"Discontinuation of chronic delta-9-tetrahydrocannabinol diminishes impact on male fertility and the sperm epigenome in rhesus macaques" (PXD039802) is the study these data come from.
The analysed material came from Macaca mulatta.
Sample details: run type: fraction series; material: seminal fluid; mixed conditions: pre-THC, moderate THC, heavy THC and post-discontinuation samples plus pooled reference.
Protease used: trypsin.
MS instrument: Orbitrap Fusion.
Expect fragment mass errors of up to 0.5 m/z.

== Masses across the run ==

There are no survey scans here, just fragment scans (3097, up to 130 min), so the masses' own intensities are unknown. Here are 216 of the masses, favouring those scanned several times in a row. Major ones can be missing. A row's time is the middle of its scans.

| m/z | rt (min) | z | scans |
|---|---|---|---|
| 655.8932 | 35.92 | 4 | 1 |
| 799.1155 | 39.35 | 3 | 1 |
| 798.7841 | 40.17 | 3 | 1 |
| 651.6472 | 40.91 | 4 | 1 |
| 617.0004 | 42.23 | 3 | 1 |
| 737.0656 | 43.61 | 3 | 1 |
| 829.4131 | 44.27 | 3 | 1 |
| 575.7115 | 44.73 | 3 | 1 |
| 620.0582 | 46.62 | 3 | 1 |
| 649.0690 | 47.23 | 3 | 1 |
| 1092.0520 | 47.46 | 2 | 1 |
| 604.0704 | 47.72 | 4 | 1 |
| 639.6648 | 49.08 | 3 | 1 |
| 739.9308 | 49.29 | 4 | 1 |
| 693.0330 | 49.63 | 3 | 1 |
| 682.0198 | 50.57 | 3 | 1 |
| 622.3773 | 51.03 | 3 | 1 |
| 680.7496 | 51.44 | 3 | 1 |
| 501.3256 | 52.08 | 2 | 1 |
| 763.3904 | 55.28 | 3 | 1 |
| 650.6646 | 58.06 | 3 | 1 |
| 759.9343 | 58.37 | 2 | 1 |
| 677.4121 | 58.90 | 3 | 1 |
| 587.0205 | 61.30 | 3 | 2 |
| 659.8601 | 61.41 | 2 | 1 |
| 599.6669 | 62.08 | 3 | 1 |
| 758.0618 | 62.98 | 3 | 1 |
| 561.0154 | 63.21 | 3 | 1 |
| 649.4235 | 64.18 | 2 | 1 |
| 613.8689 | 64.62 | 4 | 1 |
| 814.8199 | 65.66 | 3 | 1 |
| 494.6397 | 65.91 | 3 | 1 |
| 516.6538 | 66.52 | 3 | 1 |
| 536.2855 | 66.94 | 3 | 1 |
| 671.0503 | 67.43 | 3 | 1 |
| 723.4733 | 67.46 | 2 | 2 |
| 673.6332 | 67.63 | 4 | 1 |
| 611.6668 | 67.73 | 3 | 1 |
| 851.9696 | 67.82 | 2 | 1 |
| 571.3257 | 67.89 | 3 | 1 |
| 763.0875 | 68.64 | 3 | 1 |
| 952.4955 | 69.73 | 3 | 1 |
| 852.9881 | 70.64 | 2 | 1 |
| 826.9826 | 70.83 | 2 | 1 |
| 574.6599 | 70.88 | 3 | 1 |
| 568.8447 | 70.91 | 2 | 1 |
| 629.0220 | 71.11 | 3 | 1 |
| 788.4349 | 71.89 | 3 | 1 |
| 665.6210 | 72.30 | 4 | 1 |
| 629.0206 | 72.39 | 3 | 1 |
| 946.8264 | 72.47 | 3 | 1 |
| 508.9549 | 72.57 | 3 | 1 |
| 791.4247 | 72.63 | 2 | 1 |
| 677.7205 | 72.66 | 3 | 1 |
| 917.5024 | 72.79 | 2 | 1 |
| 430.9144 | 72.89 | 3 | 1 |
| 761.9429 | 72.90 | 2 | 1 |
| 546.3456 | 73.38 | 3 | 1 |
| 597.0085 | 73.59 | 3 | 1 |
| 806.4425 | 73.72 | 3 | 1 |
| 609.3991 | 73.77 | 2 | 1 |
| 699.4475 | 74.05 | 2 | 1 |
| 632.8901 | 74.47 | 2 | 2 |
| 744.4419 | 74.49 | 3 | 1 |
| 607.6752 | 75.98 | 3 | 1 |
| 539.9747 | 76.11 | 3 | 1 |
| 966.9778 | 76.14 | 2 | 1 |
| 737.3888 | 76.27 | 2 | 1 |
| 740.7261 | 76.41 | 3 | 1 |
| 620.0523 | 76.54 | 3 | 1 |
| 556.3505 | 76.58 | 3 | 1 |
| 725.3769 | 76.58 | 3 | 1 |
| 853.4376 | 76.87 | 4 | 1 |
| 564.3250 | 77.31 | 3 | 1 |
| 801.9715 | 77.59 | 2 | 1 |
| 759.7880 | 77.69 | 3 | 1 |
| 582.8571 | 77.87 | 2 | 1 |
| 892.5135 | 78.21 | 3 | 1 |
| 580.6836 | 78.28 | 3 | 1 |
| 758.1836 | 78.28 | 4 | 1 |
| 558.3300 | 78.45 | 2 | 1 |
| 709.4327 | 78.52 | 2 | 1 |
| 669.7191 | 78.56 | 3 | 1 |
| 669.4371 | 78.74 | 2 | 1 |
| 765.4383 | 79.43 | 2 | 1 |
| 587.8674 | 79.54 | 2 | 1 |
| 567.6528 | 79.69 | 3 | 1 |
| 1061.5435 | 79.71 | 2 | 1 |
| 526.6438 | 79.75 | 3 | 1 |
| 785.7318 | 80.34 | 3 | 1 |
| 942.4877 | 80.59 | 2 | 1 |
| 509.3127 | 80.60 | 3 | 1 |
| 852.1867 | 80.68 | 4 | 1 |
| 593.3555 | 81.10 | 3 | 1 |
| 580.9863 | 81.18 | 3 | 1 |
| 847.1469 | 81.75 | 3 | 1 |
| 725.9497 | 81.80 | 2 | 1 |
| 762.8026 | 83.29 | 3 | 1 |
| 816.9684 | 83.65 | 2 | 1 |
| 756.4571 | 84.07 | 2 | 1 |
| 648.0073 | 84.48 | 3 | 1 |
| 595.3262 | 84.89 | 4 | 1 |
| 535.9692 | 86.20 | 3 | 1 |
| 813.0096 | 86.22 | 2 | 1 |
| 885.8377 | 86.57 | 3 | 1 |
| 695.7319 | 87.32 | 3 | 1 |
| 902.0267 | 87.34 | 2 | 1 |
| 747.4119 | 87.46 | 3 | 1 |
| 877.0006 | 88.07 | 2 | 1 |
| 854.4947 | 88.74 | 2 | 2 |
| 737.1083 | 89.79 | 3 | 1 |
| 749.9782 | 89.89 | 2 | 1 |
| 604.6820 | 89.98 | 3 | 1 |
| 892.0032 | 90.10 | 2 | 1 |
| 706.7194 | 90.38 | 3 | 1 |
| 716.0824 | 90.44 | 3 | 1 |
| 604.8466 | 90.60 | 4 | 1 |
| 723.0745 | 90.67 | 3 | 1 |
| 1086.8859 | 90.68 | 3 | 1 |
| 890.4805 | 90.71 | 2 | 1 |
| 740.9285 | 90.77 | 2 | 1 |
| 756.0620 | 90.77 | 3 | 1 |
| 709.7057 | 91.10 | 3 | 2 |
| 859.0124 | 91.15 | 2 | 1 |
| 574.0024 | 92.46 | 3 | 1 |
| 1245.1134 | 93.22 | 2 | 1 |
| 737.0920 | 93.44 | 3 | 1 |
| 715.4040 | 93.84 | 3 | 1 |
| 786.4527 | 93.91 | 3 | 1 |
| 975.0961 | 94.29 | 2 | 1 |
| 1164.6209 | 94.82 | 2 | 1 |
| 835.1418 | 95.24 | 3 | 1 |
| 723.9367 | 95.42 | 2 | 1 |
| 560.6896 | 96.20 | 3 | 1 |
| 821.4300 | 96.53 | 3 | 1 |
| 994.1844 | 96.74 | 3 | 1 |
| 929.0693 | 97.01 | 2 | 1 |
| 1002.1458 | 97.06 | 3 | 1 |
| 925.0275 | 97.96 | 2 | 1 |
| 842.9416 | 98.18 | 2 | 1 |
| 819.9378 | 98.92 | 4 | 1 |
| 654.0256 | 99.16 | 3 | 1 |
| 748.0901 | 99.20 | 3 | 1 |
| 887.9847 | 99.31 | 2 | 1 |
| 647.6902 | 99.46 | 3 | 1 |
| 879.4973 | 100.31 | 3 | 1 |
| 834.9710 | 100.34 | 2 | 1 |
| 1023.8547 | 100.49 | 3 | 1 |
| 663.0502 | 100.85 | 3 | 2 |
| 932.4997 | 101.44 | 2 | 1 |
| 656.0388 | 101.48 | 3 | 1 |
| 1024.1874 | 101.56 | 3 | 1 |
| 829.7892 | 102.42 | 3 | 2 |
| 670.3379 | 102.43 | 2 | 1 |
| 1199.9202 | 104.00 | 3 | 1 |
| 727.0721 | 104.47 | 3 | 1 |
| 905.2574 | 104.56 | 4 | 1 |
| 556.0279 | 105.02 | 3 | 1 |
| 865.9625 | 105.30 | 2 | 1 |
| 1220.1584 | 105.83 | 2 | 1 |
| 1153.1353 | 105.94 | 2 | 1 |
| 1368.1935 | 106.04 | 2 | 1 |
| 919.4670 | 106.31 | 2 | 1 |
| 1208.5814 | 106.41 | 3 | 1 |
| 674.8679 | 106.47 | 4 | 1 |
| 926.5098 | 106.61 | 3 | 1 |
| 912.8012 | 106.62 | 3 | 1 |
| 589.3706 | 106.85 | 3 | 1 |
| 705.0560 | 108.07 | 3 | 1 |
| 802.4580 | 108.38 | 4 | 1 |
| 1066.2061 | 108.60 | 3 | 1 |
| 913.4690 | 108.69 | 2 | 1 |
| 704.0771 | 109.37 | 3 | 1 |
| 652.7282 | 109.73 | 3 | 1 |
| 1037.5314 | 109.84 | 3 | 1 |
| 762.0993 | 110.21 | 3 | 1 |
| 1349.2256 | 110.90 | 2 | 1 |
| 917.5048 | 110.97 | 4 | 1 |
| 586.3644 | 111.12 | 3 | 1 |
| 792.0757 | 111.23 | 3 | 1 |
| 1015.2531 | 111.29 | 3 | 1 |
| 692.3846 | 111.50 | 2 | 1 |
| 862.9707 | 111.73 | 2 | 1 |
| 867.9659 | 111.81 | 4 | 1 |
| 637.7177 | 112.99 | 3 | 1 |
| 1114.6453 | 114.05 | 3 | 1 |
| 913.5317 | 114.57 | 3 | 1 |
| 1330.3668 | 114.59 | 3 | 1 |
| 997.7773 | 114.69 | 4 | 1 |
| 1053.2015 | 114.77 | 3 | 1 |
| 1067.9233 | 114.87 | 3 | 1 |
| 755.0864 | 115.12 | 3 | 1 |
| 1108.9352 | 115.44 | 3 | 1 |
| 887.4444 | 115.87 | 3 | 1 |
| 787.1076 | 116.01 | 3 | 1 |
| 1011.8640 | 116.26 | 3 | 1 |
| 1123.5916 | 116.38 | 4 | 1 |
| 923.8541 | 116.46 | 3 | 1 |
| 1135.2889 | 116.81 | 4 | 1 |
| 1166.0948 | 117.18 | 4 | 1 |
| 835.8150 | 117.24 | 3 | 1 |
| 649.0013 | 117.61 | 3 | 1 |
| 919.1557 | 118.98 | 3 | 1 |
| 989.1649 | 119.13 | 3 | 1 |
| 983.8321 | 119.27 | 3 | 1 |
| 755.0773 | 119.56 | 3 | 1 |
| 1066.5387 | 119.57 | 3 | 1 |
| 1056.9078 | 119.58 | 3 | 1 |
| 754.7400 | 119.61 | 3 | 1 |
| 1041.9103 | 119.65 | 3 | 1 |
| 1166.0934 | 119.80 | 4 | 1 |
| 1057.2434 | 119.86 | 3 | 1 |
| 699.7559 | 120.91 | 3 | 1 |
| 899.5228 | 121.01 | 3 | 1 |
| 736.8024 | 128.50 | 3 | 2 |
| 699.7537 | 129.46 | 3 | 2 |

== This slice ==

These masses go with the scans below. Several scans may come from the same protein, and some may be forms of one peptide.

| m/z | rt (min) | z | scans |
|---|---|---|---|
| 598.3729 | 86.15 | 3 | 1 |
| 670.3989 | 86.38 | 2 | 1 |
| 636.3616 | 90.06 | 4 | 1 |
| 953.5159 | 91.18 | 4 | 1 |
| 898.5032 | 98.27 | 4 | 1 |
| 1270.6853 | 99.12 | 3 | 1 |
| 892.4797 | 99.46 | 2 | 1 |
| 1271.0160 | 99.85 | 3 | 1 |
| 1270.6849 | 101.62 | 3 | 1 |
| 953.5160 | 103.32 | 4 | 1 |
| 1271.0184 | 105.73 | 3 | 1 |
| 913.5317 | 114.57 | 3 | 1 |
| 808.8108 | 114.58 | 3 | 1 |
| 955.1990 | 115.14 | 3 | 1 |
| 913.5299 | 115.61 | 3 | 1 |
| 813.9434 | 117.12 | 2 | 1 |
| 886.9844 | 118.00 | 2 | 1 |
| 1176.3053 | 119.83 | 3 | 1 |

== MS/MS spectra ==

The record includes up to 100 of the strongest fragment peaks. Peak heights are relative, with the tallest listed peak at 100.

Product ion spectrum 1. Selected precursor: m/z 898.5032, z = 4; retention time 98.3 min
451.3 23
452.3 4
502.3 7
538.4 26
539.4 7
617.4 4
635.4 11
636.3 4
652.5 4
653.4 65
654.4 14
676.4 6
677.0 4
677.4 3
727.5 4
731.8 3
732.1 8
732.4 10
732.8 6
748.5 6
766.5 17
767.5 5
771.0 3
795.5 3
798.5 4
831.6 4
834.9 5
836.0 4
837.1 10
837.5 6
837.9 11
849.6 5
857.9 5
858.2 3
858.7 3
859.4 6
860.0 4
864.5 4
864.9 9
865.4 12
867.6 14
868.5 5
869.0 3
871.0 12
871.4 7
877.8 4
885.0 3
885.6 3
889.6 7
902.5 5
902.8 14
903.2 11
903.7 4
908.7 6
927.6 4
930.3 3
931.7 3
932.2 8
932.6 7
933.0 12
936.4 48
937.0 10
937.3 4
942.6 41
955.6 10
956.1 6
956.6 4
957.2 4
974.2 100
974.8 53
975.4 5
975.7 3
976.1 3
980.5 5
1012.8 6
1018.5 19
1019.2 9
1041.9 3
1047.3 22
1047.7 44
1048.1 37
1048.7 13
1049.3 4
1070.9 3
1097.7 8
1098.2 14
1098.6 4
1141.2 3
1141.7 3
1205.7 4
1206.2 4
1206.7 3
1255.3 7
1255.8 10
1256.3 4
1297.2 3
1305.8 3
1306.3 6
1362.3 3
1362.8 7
Leading candidate: [TMTpro]-LC[Carbamidomethyl]DLNK[TMTpro]TSQIQGQVSEVTLTLDSK[TMTpro] selected as M+1 [very low] or [TMTpro]-LC[Carbamidomethyl]DLNK[TMTpro]TSQIQ[Deamidated]GQVSEVTLTLDSK[TMTpro] [very low] or [TMTpro]-LC[Carbamidomethyl]DLNK[TMTpro]TSQIQGQ[Deamidated]VSEVTLTLDSK[TMTpro] [very low]
From: Protein-glutamine gamma-glutamyltransferase 4 (TGM4, A0A5F8AHV0), if the peptide is right
Labelled peaks for the leading candidate:
m/z 451.3: y1
m/z 452.3: y1 M+1
m/z 538.4: y2
m/z 539.4: y2 M+1
m/z 635.4: y3-18
m/z 653.4: y3
m/z 654.4: y3 M+1
m/z 766.5: y4
m/z 767.5: y4 M+1
m/z 867.6: y5
m/z 868.5: y5 M+1
m/z 902.5: b5-18
m/z 955.6: b11(2+)
m/z 980.5: y6
m/z 1048.1: b13(2+)
m/z 1097.7: b14(2+)
m/z 1141.2: b15(2+)
m/z 1205.7: b16(2+)
m/z 1305.8: b18(2+)

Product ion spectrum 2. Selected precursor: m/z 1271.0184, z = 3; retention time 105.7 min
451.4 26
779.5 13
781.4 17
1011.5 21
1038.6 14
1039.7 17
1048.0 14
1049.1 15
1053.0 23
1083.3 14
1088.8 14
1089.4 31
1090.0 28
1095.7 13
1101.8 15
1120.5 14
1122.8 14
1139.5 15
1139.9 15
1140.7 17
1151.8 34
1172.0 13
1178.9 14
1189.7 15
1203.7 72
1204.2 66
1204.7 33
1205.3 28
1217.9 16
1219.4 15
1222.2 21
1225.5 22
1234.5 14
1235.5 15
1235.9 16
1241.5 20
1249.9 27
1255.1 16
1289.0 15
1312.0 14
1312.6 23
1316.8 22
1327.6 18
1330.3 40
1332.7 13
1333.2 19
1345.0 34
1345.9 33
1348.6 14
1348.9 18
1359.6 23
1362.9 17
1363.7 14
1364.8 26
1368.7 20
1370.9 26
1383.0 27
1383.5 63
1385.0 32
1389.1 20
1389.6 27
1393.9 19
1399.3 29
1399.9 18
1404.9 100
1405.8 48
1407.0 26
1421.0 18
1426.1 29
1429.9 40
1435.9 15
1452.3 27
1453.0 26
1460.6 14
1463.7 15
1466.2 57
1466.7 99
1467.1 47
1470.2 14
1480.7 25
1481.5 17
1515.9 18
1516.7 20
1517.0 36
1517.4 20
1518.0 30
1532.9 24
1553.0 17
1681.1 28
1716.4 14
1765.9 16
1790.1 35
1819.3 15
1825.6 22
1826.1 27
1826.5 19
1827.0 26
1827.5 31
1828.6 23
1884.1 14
Leading candidate: [TMTpro]-FSLESLGISSLQTSEHGTVQPGETIQSQIK[TMTpro] selected as M+1 [low] or [TMTpro]-FSLESLGISSLQTSEHGTVQPGETIQ[Deamidated]SQIK[TMTpro] [very low]
From: Protein-glutamine gamma-glutamyltransferase 4 (TGM4, A0A5F8AHV0), if the peptide is right
Labelled peaks for the leading candidate:
m/z 451.4: y1
m/z 779.5: y4
m/z 781.4: b4
m/z 1038.6: b7
m/z 1039.7: b17(2+)
m/z 1090.0: b18(2+)
m/z 1120.5: y29(3+)
m/z 1122.8: y18(2+)
m/z 1139.9: b19(2+)
m/z 1151.8: b8
m/z 1203.7: b20(2+)
m/z 1330.3: y22(2+)
m/z 1345.0: b23(2+)
m/z 1404.9: y10
m/z 1405.8: y10 M+1
m/z 1452.3: b25(2+)
m/z 1516.7: b26(2+)
m/z 1532.9: y11
m/z 1790.1: y14
m/z 1884.1: b15

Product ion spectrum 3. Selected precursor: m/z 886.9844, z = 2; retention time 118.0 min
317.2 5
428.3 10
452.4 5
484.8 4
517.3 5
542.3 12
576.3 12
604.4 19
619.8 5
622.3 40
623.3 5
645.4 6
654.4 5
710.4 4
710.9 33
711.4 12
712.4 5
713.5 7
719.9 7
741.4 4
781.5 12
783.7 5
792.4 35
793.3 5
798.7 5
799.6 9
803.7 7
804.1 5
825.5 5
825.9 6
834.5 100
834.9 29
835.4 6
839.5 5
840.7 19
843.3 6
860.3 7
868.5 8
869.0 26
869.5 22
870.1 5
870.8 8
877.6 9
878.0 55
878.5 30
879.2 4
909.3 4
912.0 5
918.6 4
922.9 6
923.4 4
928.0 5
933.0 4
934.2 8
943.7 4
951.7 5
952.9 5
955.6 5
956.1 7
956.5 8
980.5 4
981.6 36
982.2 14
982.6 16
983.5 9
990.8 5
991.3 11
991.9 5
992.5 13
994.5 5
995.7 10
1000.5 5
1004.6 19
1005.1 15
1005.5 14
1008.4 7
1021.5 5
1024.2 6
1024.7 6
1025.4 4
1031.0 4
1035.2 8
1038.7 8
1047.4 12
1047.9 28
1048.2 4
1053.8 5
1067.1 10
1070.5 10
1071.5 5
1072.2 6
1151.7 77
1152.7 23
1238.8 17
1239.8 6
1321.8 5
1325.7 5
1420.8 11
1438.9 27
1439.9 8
Leading candidate: [TMTpro]-FSLESLGISSLQTS [very high]
From: Protein-glutamine gamma-glutamyltransferase 4 (TGM4, A0A5F8AHV0)
Labelled peaks:
m/z 317.2: y3-18
m/z 452.4: b1
m/z 517.3: y5-18
m/z 604.4: y6-18
m/z 622.3: y6
m/z 623.3: y6 M+1
m/z 781.5: b4
m/z 792.4: y8
m/z 793.3: y8 M+1
m/z 868.5: b5
m/z 878.0: precursor-18(2+)
m/z 981.6: b6
m/z 992.5: y10
m/z 1038.7: b7
m/z 1151.7: b8
m/z 1152.7: b8 M+1
m/z 1238.8: b9
m/z 1239.8: b9 M+1
m/z 1321.8: y13
m/z 1325.7: b10
m/z 1420.8: b11-18
m/z 1438.9: b11
m/z 1439.9: b11 M+1

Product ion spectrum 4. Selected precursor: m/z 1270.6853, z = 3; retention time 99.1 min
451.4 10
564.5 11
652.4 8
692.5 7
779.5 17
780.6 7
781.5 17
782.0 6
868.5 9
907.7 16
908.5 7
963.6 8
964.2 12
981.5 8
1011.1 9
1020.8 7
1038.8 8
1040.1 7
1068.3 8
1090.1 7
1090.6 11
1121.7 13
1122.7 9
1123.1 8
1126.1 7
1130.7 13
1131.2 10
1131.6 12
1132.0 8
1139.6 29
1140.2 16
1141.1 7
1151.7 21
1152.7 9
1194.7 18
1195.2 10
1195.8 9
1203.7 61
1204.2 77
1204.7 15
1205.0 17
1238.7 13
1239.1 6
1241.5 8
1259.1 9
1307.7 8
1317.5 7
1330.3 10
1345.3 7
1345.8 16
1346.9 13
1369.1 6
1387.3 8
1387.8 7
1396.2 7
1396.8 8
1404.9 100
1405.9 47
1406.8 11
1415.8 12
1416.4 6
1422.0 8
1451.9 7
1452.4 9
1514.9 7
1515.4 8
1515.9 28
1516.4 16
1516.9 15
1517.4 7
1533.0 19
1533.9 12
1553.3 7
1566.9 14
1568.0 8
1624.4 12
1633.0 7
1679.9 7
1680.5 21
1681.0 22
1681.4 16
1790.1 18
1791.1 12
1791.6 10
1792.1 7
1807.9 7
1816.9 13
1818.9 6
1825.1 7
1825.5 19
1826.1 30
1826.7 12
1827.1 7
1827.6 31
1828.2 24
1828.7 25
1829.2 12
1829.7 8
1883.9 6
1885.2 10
Compared with scan 3, the neutral mass is about 2037.08 Da heavier. The peaks in common include scan 3's b4, b5, b6, b8 and b9.
Leading candidate: [TMTpro]-FSLESLGISSLQTSEHGTVQPGETIQSQIK[TMTpro] [very high]
From: Protein-glutamine gamma-glutamyltransferase 4 (TGM4, A0A5F8AHV0)
Labelled peaks:
m/z 451.4: y1
m/z 564.5: y2
m/z 652.4: b3
m/z 692.5: y3
m/z 779.5: y4
m/z 780.6: y4 M+1
m/z 781.5: b4
m/z 868.5: b5
m/z 907.7: y5
m/z 964.2: y15(2+)
m/z 981.5: b6
m/z 1011.1: b16(2+)
m/z 1020.8: y6
m/z 1090.1: b18(2+)
m/z 1121.7: y7
m/z 1130.7: b19-18(2+)
m/z 1139.6: b19(2+)
m/z 1151.7: b8
m/z 1152.7: b8 M+1
m/z 1194.7: b20-18(2+)
m/z 1203.7: b20(2+)
m/z 1238.7: b9
m/z 1307.7: y9 or b10-18
m/z 1330.3: y22(2+)
m/z 1345.3: b23(2+)
m/z 1387.8: y10-17
m/z 1404.9: y10
m/z 1405.9: y10 M+1
m/z 1452.4: b25(2+)
m/z 1514.9: y11-18
m/z 1515.4: y26(2+)
m/z 1516.4: b26(2+)
m/z 1533.0: y11
m/z 1533.9: y11 M+1
m/z 1566.9: b12
m/z 1568.0: b12 M+1
m/z 1679.9: y29(2+)
m/z 1790.1: y14
m/z 1791.1: y14 M+1
m/z 1883.9: b15

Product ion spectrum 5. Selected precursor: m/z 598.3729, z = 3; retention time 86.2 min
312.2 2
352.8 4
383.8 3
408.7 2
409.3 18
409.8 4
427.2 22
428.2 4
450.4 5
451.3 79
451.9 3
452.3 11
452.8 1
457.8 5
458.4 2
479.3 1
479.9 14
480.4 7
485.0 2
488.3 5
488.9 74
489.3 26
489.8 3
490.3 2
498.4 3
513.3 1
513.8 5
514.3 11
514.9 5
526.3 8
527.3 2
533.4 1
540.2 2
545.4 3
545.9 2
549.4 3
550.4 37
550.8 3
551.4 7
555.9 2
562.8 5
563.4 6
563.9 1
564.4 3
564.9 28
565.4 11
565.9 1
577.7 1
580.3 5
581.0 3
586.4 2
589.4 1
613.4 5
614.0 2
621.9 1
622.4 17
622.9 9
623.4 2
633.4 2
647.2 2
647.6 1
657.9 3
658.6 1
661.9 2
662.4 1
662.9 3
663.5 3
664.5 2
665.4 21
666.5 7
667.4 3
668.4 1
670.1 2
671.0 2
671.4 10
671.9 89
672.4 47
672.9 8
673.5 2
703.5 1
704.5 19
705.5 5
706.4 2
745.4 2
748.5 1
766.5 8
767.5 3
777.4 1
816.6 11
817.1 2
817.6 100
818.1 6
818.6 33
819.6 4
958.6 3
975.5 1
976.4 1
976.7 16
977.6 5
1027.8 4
Leading candidate: [TMTpro]-NTLAIPLTDVK[TMTpro] [very high]
From: Protein-glutamine gamma-glutamyltransferase 4 (TGM4, A0A5F8AHV0)
Labelled peaks:
m/z 409.3: b5(2+)
m/z 451.3: y1
m/z 457.8: b6(2+)
m/z 479.9: y6-18(2+)
m/z 488.9: y6(2+)
m/z 514.3: b7(2+)
m/z 545.4: y7(2+)
m/z 550.4: y2
m/z 564.9: b8(2+)
m/z 622.4: b9(2+)
m/z 633.4: b3
m/z 665.4: y3
m/z 666.5: y3 M+1
m/z 671.9: b10(2+)
m/z 704.5: b4
m/z 705.5: b4 M+1
m/z 766.5: y4
m/z 767.5: y4 M+1
m/z 817.6: b5
m/z 976.7: y6
m/z 977.6: y6 M+1
m/z 1027.8: b7

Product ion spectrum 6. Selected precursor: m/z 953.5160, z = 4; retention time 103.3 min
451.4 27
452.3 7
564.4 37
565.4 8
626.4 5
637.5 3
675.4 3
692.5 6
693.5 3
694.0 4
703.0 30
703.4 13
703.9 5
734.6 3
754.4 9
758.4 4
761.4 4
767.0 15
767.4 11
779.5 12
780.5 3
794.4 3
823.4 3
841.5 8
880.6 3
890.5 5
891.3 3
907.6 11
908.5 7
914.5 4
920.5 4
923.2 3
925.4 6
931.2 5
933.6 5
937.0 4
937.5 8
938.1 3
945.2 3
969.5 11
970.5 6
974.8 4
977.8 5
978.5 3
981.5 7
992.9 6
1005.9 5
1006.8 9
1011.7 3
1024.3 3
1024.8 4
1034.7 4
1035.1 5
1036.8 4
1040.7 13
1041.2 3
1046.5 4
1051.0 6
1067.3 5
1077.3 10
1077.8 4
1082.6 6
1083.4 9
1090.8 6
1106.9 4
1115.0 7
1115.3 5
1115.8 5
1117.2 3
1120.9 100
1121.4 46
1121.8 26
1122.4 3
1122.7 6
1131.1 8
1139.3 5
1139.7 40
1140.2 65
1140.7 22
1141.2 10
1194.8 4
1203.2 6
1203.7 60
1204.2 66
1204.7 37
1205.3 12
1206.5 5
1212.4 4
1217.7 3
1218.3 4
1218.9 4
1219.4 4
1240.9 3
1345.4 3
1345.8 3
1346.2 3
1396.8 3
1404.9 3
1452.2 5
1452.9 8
Leading candidate: [TMTpro]-FSLESLGISSLQTSEHGTVQPGETIQSQIK[TMTpro] selected as M+1 [low] or [TMTpro]-FSLESLGISSLQ[Deamidated]TSEHGTVQPGETIQSQIK[TMTpro] [very low]
Either deamidation, or the instrument picked a heavier isotope.
From: Protein-glutamine gamma-glutamyltransferase 4 (TGM4, A0A5F8AHV0), if the peptide is right
Labelled peaks for the leading candidate:
m/z 451.4: y1
m/z 564.4: y2
m/z 565.4: y2 M+1
m/z 675.4: y3-17
m/z 692.5: y3
m/z 693.5: y3 M+1
m/z 703.0: y10(2+)
m/z 767.0: y11(2+)
m/z 779.5: y4
m/z 780.5: y4 M+1
m/z 890.5: y5-17
m/z 891.3: y5-17 M+1
m/z 907.6: y5
m/z 908.5: y5 M+1
m/z 1139.7: b19(2+)
m/z 1203.7: b20(2+)
m/z 1404.9: y10
m/z 1452.2: b25(2+)

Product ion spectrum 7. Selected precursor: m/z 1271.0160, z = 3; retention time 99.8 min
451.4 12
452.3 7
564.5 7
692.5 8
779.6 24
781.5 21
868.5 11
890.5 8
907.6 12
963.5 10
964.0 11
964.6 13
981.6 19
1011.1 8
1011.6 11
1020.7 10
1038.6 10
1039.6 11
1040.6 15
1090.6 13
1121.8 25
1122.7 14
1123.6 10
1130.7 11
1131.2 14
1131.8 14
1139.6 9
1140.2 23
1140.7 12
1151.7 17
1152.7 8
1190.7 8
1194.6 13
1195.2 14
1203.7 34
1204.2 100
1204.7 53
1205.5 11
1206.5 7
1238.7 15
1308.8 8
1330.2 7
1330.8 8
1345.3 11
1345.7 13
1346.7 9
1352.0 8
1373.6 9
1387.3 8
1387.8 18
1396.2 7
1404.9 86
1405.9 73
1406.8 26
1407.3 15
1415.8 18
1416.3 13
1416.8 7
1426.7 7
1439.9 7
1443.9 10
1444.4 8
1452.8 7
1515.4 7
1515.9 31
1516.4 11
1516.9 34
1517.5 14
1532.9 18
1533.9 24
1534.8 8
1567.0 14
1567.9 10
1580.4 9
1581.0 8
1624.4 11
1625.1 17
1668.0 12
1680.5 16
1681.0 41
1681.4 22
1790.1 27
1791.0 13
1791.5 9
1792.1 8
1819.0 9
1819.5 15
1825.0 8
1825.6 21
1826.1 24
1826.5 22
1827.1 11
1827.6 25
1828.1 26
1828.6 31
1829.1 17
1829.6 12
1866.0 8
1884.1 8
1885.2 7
Leading candidate: [TMTpro]-FSLESLGISSLQ[Deamidated]TSEHGTVQPGETIQSQIK[TMTpro] [low] or [TMTpro]-FSLESLGISSLQTSEHGTVQ[Deamidated]PGETIQSQIK[TMTpro] [very low]
Too few site-determining ions to place the modification firmly.
From: Protein-glutamine gamma-glutamyltransferase 4 (TGM4, A0A5F8AHV0), if the peptide is right
Labelled peaks for the leading candidate:
m/z 451.4: y1
m/z 564.5: y2
m/z 692.5: y3
m/z 779.6: y4
m/z 781.5: b4
m/z 868.5: b5
m/z 890.5: y5-17
m/z 907.6: y5
m/z 964.0: y15(2+)
m/z 981.6: b6
m/z 1011.6: b16(2+)
m/z 1020.7: y6
m/z 1038.6: b7
m/z 1090.6: b18(2+)
m/z 1121.8: y7
m/z 1131.2: b19-18(2+)
m/z 1140.2: b19(2+)
m/z 1151.7: b8
m/z 1152.7: b8 M+1
m/z 1195.2: b20-18(2+)
m/z 1204.2: b20(2+)
m/z 1238.7: b9
m/z 1308.8: b10-17
m/z 1330.8: y22(2+)
m/z 1345.7: b23(2+)
m/z 1387.3: y23(2+) or b24-18(2+)
m/z 1396.2: b24(2+)
m/z 1404.9: y10
m/z 1405.9: y10 M+1
m/z 1415.8: y24(2+)
m/z 1443.9: b25-18(2+)
m/z 1452.8: b25(2+)
m/z 1515.9: y26(2+)
m/z 1516.9: b26(2+)
m/z 1532.9: y11
m/z 1580.4: y27(2+)
m/z 1624.4: b28(2+)
m/z 1680.5: y29(2+)
m/z 1790.1: y14
m/z 1791.0: y14 M+1

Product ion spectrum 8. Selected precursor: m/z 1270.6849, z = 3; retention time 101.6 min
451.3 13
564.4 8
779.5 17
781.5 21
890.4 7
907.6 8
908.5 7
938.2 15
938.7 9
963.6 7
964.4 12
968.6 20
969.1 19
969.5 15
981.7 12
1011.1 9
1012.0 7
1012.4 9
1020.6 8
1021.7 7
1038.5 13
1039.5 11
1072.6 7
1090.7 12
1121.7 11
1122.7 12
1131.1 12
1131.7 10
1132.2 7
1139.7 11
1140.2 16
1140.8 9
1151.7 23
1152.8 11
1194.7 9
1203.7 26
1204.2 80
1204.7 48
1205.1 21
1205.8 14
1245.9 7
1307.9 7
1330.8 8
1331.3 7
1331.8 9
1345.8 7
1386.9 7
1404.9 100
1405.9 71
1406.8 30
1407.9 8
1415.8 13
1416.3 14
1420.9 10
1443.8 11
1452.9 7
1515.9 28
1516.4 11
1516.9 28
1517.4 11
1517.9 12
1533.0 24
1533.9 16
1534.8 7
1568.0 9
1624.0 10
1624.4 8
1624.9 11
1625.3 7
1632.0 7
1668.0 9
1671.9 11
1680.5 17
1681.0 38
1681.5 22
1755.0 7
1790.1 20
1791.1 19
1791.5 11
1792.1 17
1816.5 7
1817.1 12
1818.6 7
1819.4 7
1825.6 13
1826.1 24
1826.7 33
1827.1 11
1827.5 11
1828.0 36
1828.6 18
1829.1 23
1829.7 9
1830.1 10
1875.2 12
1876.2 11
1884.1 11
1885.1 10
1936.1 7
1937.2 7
The same precursor as scan 4, but 2 min later. Shared peaks include that scan's y2, y4, y5, y7, y10, y11, y14 and y15(2+).
Leading candidate: [TMTpro]-FSLESLGISSLQTSEHGTVQPGETIQSQIK[TMTpro] [very high]
From: Protein-glutamine gamma-glutamyltransferase 4 (TGM4, A0A5F8AHV0)
Labelled peaks:
m/z 451.3: y1
m/z 564.4: y2
m/z 779.5: y4
m/z 781.5: b4
m/z 907.6: y5
m/z 963.6: b6-18
m/z 964.4: y15(2+)
m/z 981.7: b6
m/z 1011.1: b16(2+)
m/z 1020.6: y6 or b7-18
m/z 1038.5: b7
m/z 1039.5: b7 M+1
m/z 1121.7: y7
m/z 1122.7: y18(2+)
m/z 1139.7: b19(2+)
m/z 1151.7: b8
m/z 1152.8: b8 M+1
m/z 1194.7: b20-18(2+)
m/z 1203.7: b20(2+)
m/z 1404.9: y10
m/z 1405.9: y10 M+1
m/z 1420.9: b11-18
m/z 1516.4: b26(2+)
m/z 1533.0: y11
m/z 1533.9: y11 M+1
m/z 1624.0: b28(2+)
m/z 1632.0: y12
m/z 1668.0: b13
m/z 1755.0: b14
m/z 1790.1: y14
m/z 1791.1: y14 M+1
m/z 1884.1: b15
m/z 1885.1: b15 M+1

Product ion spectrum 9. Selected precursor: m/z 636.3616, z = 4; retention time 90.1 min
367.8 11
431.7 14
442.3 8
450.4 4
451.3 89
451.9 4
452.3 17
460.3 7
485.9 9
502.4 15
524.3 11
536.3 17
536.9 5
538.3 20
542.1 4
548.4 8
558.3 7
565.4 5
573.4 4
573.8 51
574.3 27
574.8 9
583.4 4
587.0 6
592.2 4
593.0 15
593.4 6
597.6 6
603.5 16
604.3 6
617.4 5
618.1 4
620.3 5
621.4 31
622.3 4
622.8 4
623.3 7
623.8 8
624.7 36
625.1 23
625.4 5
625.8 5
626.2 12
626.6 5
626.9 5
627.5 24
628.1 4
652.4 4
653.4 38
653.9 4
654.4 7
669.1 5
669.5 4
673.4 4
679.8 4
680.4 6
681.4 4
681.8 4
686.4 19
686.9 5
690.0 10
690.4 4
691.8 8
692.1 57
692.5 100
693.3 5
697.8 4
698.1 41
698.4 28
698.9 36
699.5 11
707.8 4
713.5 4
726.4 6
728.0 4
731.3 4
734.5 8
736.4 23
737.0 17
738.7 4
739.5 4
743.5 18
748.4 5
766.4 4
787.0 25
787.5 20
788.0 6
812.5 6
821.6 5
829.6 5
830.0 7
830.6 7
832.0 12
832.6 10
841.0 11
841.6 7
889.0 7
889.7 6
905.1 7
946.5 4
Leading candidate: [TMTpro]-TSQIQGQVSEVTLTLDSK[TMTpro] [very high]
From: Protein-glutamine gamma-glutamyltransferase 4 (TGM4, A0A5F8AHV0)
Labelled peaks:
m/z 451.3: y1
m/z 538.3: y2
m/z 621.4: b3
m/z 622.3: b3 M+1
m/z 653.4: y3
m/z 734.5: b4
m/z 766.4: y4
m/z 841.0: y13(2+)

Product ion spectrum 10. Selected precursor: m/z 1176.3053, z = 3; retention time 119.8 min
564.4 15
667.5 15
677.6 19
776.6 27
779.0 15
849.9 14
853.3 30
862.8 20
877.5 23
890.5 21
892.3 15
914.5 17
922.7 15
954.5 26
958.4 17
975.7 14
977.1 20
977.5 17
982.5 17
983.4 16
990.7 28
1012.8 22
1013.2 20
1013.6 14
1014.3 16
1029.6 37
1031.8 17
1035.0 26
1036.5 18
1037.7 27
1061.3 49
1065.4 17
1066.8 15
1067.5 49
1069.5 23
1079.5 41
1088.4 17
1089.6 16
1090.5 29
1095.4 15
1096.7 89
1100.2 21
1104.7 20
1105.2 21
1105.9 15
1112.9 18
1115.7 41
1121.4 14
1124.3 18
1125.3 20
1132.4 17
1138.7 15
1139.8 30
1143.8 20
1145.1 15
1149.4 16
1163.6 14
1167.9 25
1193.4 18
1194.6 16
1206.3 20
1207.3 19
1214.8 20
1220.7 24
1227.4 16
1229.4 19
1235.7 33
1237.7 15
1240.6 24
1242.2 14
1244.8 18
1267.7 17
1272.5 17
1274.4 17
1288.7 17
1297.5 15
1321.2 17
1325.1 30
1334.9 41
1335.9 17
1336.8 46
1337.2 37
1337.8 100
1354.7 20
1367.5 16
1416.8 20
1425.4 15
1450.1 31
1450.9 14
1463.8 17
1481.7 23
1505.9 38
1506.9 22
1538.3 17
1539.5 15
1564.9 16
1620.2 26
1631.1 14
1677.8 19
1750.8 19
Leading candidate: [TMTpro]-ENFLHM[Oxidation]SVQSDDALLGNPVNFTVILK[TMTpro] selected as M+1 [high]
From: Protein-glutamine gamma-glutamyltransferase 4 (TGM4, A0A5F8AHV0)
Labelled peaks:
m/z 564.4: y2
m/z 667.5: a3
m/z 677.6: y3
m/z 776.6: y4
m/z 877.5: y5
m/z 954.5: b14(2+)
m/z 1096.7: b17(2+)
m/z 1138.7: y7
m/z 1145.1: b18(2+)
m/z 1237.7: y8
m/z 1325.1: b21(2+)
m/z 1334.9: y9
m/z 1335.9: y9 M+1
m/z 1425.4: b23(2+)
m/z 1505.9: y11
m/z 1506.9: y11 M+1

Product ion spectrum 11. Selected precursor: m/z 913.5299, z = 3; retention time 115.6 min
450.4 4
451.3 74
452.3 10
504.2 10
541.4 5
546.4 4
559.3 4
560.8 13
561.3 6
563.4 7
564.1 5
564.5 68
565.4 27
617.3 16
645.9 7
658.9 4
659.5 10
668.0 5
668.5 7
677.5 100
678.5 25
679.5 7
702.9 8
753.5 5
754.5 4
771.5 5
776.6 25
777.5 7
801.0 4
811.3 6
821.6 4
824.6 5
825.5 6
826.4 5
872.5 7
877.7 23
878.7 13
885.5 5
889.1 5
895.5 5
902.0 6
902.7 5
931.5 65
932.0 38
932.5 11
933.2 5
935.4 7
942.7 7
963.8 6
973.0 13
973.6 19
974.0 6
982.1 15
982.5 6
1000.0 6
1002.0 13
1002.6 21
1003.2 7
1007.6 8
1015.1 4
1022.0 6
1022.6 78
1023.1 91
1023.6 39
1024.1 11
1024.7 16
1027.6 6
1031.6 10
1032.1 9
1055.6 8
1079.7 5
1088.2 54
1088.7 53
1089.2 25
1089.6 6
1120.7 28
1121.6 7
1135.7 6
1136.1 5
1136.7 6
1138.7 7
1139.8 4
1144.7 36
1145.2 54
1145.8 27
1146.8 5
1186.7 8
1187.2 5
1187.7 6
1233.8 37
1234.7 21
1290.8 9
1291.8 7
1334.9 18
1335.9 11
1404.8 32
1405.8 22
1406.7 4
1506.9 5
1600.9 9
Leading candidate: [TMTpro]-SVQSDDALLGNPVNFTVILK[TMTpro] [very high]
From: Protein-glutamine gamma-glutamyltransferase 4 (TGM4, A0A5F8AHV0)
Labelled peaks:
m/z 451.3: y1
m/z 452.3: y1 M+1
m/z 546.4: y2-18
m/z 564.5: y2
m/z 565.4: y2 M+1
m/z 645.9: b10(2+)
m/z 659.5: y3-18
m/z 668.0: y9(2+)
m/z 677.5: y3
m/z 678.5: y3 M+1
m/z 702.9: b11(2+)
m/z 753.5: y11(2+)
m/z 776.6: y4
m/z 777.5: y4 M+1
m/z 821.6: b5
m/z 877.7: y5
m/z 878.7: y5 M+1
m/z 931.5: b15(2+)
m/z 973.0: b16-18(2+)
m/z 982.1: b16(2+)
m/z 1007.6: b7
m/z 1022.6: b17-18(2+)
m/z 1024.7: y6
m/z 1031.6: b17(2+)
m/z 1088.2: b18(2+)
m/z 1120.7: b8
m/z 1121.6: b8 M+1
m/z 1135.7: b19-18(2+)
m/z 1138.7: y7
m/z 1139.8: y7 M+1
m/z 1144.7: b19(2+)
m/z 1233.8: b9
m/z 1234.7: b9 M+1
m/z 1290.8: b10
m/z 1291.8: b10 M+1
m/z 1334.9: y9
m/z 1335.9: y9 M+1
m/z 1404.8: b11
m/z 1405.8: b11 M+1
m/z 1600.9: b13

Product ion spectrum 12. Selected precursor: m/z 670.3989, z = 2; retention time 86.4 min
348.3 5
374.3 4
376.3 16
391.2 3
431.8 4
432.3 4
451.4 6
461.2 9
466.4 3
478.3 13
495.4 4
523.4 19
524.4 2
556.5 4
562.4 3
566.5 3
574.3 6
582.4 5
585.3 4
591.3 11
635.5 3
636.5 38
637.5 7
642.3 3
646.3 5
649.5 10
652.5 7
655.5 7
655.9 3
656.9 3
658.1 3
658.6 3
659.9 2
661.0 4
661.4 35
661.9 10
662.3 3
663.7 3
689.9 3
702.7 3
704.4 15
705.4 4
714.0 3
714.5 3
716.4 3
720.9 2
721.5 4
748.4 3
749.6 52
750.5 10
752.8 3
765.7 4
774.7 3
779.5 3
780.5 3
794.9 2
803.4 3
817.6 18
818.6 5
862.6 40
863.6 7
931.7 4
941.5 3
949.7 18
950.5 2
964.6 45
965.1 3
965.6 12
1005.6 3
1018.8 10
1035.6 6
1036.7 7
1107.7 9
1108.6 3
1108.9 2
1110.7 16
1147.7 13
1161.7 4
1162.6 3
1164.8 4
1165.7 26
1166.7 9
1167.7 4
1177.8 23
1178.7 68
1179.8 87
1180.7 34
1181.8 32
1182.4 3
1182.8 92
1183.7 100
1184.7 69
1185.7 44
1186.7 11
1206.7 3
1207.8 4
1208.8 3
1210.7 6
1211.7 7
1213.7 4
Leading candidate: [TMTpro]-AFLLLSSER [very high]
From: Protein-glutamine gamma-glutamyltransferase 4 (TGM4, A0A5F8AHV0)
Labelled peaks:
m/z 348.3: a1
m/z 376.3: b1
m/z 391.2: y3
m/z 461.2: y4-17
m/z 478.3: y4
m/z 495.4: a2
m/z 523.4: b2
m/z 524.4: b2 M+1
m/z 574.3: y5-17
m/z 591.3: y5
m/z 636.5: b3
m/z 637.5: b3 M+1
m/z 661.4: precursor-18(2+)
m/z 704.4: y6
m/z 705.4: y6 M+1
m/z 749.6: b4
m/z 750.5: b4 M+1
m/z 817.6: y7
m/z 818.6: y7 M+1
m/z 862.6: b5
m/z 863.6: b5 M+1
m/z 931.7: b6-18
m/z 949.7: b6
m/z 950.5: b6 M+1
m/z 964.6: y8
m/z 1036.7: b7
m/z 1147.7: b8-18
m/z 1165.7: b8
m/z 1166.7: b8 M+1

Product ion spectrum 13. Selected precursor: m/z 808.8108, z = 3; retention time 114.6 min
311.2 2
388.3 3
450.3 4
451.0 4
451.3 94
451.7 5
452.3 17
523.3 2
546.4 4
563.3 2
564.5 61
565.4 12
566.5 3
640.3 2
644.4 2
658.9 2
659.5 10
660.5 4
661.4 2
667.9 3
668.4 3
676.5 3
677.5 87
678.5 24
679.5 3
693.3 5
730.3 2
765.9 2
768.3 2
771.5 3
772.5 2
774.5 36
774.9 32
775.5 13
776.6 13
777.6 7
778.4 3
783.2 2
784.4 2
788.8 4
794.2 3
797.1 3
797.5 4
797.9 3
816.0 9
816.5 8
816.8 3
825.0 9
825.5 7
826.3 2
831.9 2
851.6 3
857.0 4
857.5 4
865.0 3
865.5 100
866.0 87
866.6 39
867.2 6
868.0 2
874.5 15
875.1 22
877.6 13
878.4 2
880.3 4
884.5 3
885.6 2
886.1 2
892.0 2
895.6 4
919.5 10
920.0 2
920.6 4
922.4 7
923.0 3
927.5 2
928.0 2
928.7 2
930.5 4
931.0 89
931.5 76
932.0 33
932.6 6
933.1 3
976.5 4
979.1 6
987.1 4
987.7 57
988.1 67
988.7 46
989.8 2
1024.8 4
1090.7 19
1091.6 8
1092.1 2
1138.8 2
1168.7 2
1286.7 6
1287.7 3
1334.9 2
Compared with scan 11, this peptide measures about 314.16 Da lighter. Shared peaks include scan 11's y2, y3, y4, y5, y6, y7, y9 and y9(2+). Moved by the same mass: scan 11's b7 to 693.3 (b4 here), b9 to 919.5 (b6 here), b10 to 976.5 (b7 here), b11 to 1090.7 (b8 here), b13 to 1286.7 (b10 here).
Leading candidate: [TMTpro]-SDDALLGNPVNFTVILK[TMTpro] [very high]
From: Protein-glutamine gamma-glutamyltransferase 4 (TGM4, A0A5F8AHV0)
Labelled peaks:
m/z 451.3: y1
m/z 564.5: y2
m/z 565.4: y2 M+1
m/z 667.9: y9(2+)
m/z 677.5: y3
m/z 678.5: y3 M+1
m/z 693.3: b4
m/z 774.5: b12(2+)
m/z 776.6: y4
m/z 777.6: y4 M+1
m/z 816.0: b13-18(2+)
m/z 825.0: b13(2+)
m/z 865.5: b14-18(2+)
m/z 874.5: b14(2+)
m/z 877.6: y5
m/z 878.4: y5 M+1
m/z 919.5: b6
m/z 931.0: b15(2+)
m/z 976.5: b7
m/z 987.7: b16(2+)
m/z 1024.8: y6
m/z 1090.7: b8
m/z 1091.6: b8 M+1
m/z 1138.8: y7
m/z 1286.7: b10
m/z 1287.7: b10 M+1
m/z 1334.9: y9

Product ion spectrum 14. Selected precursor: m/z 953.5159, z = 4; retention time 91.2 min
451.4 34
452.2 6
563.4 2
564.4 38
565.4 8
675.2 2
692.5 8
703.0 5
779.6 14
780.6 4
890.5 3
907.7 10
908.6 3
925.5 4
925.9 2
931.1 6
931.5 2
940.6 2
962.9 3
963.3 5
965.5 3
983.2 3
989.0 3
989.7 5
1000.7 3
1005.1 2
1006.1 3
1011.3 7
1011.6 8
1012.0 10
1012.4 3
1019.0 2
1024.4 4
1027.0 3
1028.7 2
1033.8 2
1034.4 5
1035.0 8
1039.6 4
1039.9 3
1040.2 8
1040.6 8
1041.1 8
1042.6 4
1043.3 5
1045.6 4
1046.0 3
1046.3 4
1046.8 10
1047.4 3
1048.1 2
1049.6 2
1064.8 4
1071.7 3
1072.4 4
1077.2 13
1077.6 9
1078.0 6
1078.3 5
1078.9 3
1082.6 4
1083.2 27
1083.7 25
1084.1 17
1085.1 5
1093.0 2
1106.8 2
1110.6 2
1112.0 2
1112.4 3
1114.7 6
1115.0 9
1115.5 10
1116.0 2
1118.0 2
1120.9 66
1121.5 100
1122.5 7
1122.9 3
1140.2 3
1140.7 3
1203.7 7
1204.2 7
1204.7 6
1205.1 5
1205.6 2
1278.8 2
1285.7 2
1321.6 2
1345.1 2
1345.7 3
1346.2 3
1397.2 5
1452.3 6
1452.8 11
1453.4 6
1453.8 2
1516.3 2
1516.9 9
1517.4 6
Leading candidate: [TMTpro]-FSLESLGISSLQTSEHGTVQPGETIQSQIK[TMTpro] selected as M+1 [low] or [TMTpro]-FSLESLGISSLQ[Deamidated]TSEHGTVQPGETIQSQIK[TMTpro] [very low]
Either deamidation, or the instrument picked a heavier isotope.
From: Protein-glutamine gamma-glutamyltransferase 4 (TGM4, A0A5F8AHV0), if the peptide is right
Labelled peaks for the leading candidate:
m/z 451.4: y1
m/z 564.4: y2
m/z 565.4: y2 M+1
m/z 692.5: y3
m/z 779.6: y4
m/z 780.6: y4 M+1
m/z 890.5: y5-17
m/z 907.7: y5
m/z 908.6: y5 M+1
m/z 1028.7: y16(2+)
m/z 1039.6: b17(2+)
m/z 1121.5: y7
m/z 1203.7: b20(2+)
m/z 1452.3: b25(2+)
m/z 1516.3: b26(2+)

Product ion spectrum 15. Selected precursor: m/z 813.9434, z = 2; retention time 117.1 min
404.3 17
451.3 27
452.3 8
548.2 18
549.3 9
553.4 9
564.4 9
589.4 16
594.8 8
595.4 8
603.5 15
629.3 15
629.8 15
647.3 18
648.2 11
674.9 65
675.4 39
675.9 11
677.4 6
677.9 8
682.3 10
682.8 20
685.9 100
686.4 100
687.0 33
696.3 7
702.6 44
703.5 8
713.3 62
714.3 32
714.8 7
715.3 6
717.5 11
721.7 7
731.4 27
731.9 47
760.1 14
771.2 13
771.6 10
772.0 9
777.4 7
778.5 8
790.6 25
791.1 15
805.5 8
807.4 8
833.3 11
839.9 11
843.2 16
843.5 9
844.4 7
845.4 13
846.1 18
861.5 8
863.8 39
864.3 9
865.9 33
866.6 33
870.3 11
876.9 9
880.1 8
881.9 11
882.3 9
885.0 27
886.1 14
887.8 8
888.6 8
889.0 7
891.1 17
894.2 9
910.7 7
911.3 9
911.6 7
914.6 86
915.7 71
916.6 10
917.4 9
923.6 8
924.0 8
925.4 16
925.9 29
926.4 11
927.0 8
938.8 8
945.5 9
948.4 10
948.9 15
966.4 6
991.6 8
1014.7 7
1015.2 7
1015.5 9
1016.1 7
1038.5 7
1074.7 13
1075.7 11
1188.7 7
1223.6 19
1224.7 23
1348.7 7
Leading candidate: [TMTpro]-VGQLLVC[Carbamidomethyl]NC[Carbamidomethyl]IF [moderate]
From: Protein-glutamine gamma-glutamyltransferase 4 (TGM4, A0A5F8AHV0), if the peptide is right
Labelled peaks:
m/z 404.3: b1
m/z 553.4: y4
m/z 589.4: b3
m/z 696.3: y5-17
m/z 702.6: b4
m/z 703.5: b4 M+1
m/z 713.3: y5
m/z 714.3: y5 M+1
m/z 914.6: b6
m/z 925.4: y7
m/z 1038.5: y8
m/z 1074.7: b7
m/z 1188.7: b8
m/z 1223.6: y10
m/z 1348.7: b9

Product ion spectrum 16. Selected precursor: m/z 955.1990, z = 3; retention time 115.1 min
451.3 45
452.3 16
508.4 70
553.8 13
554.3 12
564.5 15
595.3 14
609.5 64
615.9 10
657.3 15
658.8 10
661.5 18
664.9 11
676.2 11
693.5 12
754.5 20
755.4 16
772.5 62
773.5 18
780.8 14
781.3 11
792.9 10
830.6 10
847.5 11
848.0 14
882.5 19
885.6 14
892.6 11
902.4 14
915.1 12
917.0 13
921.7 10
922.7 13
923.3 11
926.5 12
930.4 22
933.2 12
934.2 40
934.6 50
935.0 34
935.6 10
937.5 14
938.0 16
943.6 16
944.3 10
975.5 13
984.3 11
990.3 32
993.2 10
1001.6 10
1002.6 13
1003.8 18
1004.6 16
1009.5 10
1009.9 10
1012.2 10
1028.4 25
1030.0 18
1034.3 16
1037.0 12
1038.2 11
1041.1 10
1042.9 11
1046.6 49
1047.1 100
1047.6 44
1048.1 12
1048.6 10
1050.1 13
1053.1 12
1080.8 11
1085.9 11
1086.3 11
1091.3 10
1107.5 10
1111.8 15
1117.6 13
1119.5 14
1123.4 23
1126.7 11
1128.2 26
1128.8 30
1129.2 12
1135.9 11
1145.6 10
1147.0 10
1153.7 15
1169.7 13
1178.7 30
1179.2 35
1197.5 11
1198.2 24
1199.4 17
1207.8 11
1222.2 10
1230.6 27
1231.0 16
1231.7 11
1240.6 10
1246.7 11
Leading candidate: [TMTpro]-TAALQNVN[Deamidated]ISGSFELQLYTGK[TMTpro] [moderate] or [TMTpro]-TAALQN[Deamidated]VNISGSFELQLYTGK[TMTpro] [very low] or [TMTpro]-TAALQ[Deamidated]NVNISGSFELQLYTGK[TMTpro] [very low]
Too few site-determining ions to place the modification firmly.
From: Protein-glutamine gamma-glutamyltransferase 4 (TGM4, A0A5F8AHV0)
Labelled peaks for the leading candidate:
m/z 451.3: y1
m/z 452.3: y1 M+1
m/z 508.4: y2
m/z 609.5: y3
m/z 661.5: b4
m/z 754.5: y4-18
m/z 772.5: y4
m/z 773.5: y4 M+1
m/z 885.6: y5
m/z 990.3: b16(2+)
m/z 1002.6: b7
m/z 1047.1: b17(2+)
m/z 1117.6: b8
m/z 1126.7: y7
m/z 1128.2: b18(2+)
m/z 1178.7: b19(2+)

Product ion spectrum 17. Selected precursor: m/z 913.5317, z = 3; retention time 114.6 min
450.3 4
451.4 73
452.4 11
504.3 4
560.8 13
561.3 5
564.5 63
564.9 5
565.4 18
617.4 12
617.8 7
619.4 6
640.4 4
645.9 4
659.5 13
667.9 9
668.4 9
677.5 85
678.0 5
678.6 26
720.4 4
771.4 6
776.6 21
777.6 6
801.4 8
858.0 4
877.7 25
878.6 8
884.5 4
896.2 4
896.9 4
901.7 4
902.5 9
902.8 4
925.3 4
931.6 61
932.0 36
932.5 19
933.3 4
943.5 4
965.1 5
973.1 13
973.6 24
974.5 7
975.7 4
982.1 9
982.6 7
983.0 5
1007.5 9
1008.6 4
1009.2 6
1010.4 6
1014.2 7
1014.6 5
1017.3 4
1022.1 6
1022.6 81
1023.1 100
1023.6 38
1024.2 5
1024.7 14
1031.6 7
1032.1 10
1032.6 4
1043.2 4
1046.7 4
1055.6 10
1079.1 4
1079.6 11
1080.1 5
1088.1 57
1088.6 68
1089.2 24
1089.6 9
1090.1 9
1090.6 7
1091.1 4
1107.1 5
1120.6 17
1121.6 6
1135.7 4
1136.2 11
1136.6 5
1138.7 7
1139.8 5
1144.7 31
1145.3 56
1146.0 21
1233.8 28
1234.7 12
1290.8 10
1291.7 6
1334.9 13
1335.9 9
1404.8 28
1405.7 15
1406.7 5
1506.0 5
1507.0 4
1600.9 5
The same precursor as scan 11. Recurring here: scan 11's b19(2+), y1, y2, y3, y4, y5, y7 and y9.
Leading candidate: [TMTpro]-SVQSDDALLGNPVNFTVILK[TMTpro] [very high]
From: Protein-glutamine gamma-glutamyltransferase 4 (TGM4, A0A5F8AHV0)
Labelled peaks:
m/z 451.4: y1
m/z 452.4: y1 M+1
m/z 564.5: y2
m/z 617.4: b9(2+)
m/z 619.4: b3
m/z 645.9: b10(2+)
m/z 659.5: y3-18
m/z 677.5: y3
m/z 776.6: y4
m/z 777.6: y4 M+1
m/z 877.7: y5
m/z 878.6: y5 M+1
m/z 902.5: y14(2+)
m/z 931.6: b15(2+)
m/z 973.1: b16-18(2+)
m/z 982.1: b16(2+)
m/z 1007.5: b7
m/z 1008.6: b7 M+1
m/z 1017.3: y16(2+)
m/z 1022.6: b17-18(2+)
m/z 1031.6: b17(2+)
m/z 1079.1: b18-18(2+)
m/z 1088.1: b18(2+)
m/z 1120.6: b8
m/z 1121.6: b8 M+1
m/z 1135.7: b19-18(2+)
m/z 1138.7: y7
m/z 1139.8: y7 M+1
m/z 1144.7: b19(2+)
m/z 1233.8: b9
m/z 1234.7: b9 M+1
m/z 1290.8: b10
m/z 1291.7: b10 M+1
m/z 1334.9: y9
m/z 1335.9: y9 M+1
m/z 1404.8: b11
m/z 1405.7: b11 M+1
m/z 1506.0: y11
m/z 1507.0: y11 M+1
m/z 1600.9: b13

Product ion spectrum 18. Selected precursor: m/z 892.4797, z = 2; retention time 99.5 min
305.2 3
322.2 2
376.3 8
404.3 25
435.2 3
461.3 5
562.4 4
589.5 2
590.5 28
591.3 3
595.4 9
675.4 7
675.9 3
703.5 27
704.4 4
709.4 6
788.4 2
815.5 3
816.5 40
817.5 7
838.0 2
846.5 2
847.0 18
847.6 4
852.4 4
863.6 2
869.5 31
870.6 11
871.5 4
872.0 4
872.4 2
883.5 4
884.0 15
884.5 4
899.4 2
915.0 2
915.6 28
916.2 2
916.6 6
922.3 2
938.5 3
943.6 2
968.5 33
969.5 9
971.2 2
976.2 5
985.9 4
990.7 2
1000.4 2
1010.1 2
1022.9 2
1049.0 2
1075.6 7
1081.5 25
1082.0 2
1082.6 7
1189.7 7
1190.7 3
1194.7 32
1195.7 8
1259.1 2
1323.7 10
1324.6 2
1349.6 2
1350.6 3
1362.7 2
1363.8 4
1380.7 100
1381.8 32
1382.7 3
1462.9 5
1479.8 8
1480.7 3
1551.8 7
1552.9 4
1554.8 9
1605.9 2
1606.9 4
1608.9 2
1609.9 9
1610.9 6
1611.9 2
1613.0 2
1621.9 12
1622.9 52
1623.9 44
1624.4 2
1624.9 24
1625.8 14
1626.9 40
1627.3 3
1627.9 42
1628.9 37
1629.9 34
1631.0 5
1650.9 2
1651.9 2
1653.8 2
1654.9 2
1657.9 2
Leading candidate: [TMTpro]-VGQ[Deamidated]LLVC[Carbamidomethyl]NC[Carbamidomethyl]IFR [very high]
From: Protein-glutamine gamma-glutamyltransferase 4 (TGM4, A0A5F8AHV0)
Labelled peaks:
m/z 305.2: y2-17
m/z 322.2: y2
m/z 376.3: a1
m/z 404.3: b1
m/z 461.3: b2
m/z 562.4: a3
m/z 590.5: b3
m/z 591.3: b3 M+1
m/z 595.4: y4
m/z 703.5: b4
m/z 704.4: b4 M+1
m/z 709.4: y5
m/z 816.5: b5
m/z 817.5: b5 M+1
m/z 852.4: y6-17
m/z 869.5: y6
m/z 870.6: y6 M+1
m/z 883.5: precursor-18(2+)
m/z 915.6: b6
m/z 968.5: y7
m/z 969.5: y7 M+1
m/z 1075.6: b7
m/z 1081.5: y8
m/z 1189.7: b8
m/z 1190.7: b8 M+1
m/z 1194.7: y9
m/z 1195.7: y9 M+1
m/z 1323.7: y10
m/z 1324.6: y10 M+1
m/z 1349.6: b9
m/z 1350.6: b9 M+1
m/z 1362.7: y11-18
m/z 1363.8: y11-17
m/z 1380.7: y11
m/z 1381.8: y11 M+1
m/z 1462.9: b10
m/z 1609.9: b11
m/z 1610.9: b11 M+1

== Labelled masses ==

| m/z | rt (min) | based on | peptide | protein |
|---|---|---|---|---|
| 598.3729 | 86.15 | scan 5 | [TMTpro]-NTLAIPLTDVK[TMTpro] | TGM4 |
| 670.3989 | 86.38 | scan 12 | [TMTpro]-AFLLLSSER | TGM4 |
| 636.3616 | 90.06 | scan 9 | [TMTpro]-TSQIQGQVSEVTLTLDSK[TMTpro] | TGM4 |
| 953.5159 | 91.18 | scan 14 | [TMTpro]-FSLESLGISSLQTSEHGTVQPGETIQSQIK[TMTpro] selected as M+1 (uncertain) | TGM4, if the peptide is right |
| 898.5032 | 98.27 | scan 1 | [TMTpro]-LC[Carbamidomethyl]DLNK[TMTpro]TSQIQGQVSEVTLTLDSK[TMTpro] selected as M+1 (only a guess) | TGM4, if the peptide is right |
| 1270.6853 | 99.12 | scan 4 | [TMTpro]-FSLESLGISSLQTSEHGTVQPGETIQSQIK[TMTpro] | TGM4 |
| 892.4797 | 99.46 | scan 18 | [TMTpro]-VGQ[Deamidated]LLVC[Carbamidomethyl]NC[Carbamidomethyl]IFR | TGM4 |
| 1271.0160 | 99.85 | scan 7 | [TMTpro]-FSLESLGISSLQ[Deamidated]TSEHGTVQPGETIQSQIK[TMTpro] (only a guess) | TGM4, if the peptide is right |
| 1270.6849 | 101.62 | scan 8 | [TMTpro]-FSLESLGISSLQTSEHGTVQPGETIQSQIK[TMTpro] | TGM4 |
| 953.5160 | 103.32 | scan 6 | [TMTpro]-FSLESLGISSLQTSEHGTVQPGETIQSQIK[TMTpro] selected as M+1 (uncertain) | TGM4, if the peptide is right |
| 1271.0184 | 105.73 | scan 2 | [TMTpro]-FSLESLGISSLQTSEHGTVQPGETIQSQIK[TMTpro] selected as M+1 (uncertain) | TGM4, if the peptide is right |
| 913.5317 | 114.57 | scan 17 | [TMTpro]-SVQSDDALLGNPVNFTVILK[TMTpro] | TGM4 |
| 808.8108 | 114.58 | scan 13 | [TMTpro]-SDDALLGNPVNFTVILK[TMTpro] | TGM4 |
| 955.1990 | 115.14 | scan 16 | [TMTpro]-TAALQNVN[Deamidated]ISGSFELQLYTGK[TMTpro] (site uncertain) | TGM4 |
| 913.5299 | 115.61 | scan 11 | [TMTpro]-SVQSDDALLGNPVNFTVILK[TMTpro] | TGM4 |
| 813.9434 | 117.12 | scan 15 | [TMTpro]-VGQLLVC[Carbamidomethyl]NC[Carbamidomethyl]IF (uncertain) | TGM4, if the peptide is right |
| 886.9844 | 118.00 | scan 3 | [TMTpro]-FSLESLGISSLQTS | TGM4 |
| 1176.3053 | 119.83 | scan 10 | [TMTpro]-ENFLHM[Oxidation]SVQSDDALLGNPVNFTVILK[TMTpro] selected as M+1 | TGM4 |

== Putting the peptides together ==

- Scans 3, 4, 5, 8, 9, 10, 11, 12, 13, 16, 17 and 18: 10 peptides of Protein-glutamine gamma-glutamyltransferase 4 (TGM4, A0A5F8AHV0). These scans cover residues 454-462, 470-495, 498-518, 529-546 and 599-651 of its 684 residues. Scans 1, 2, 6, 7, 14 and 15 may belong here too.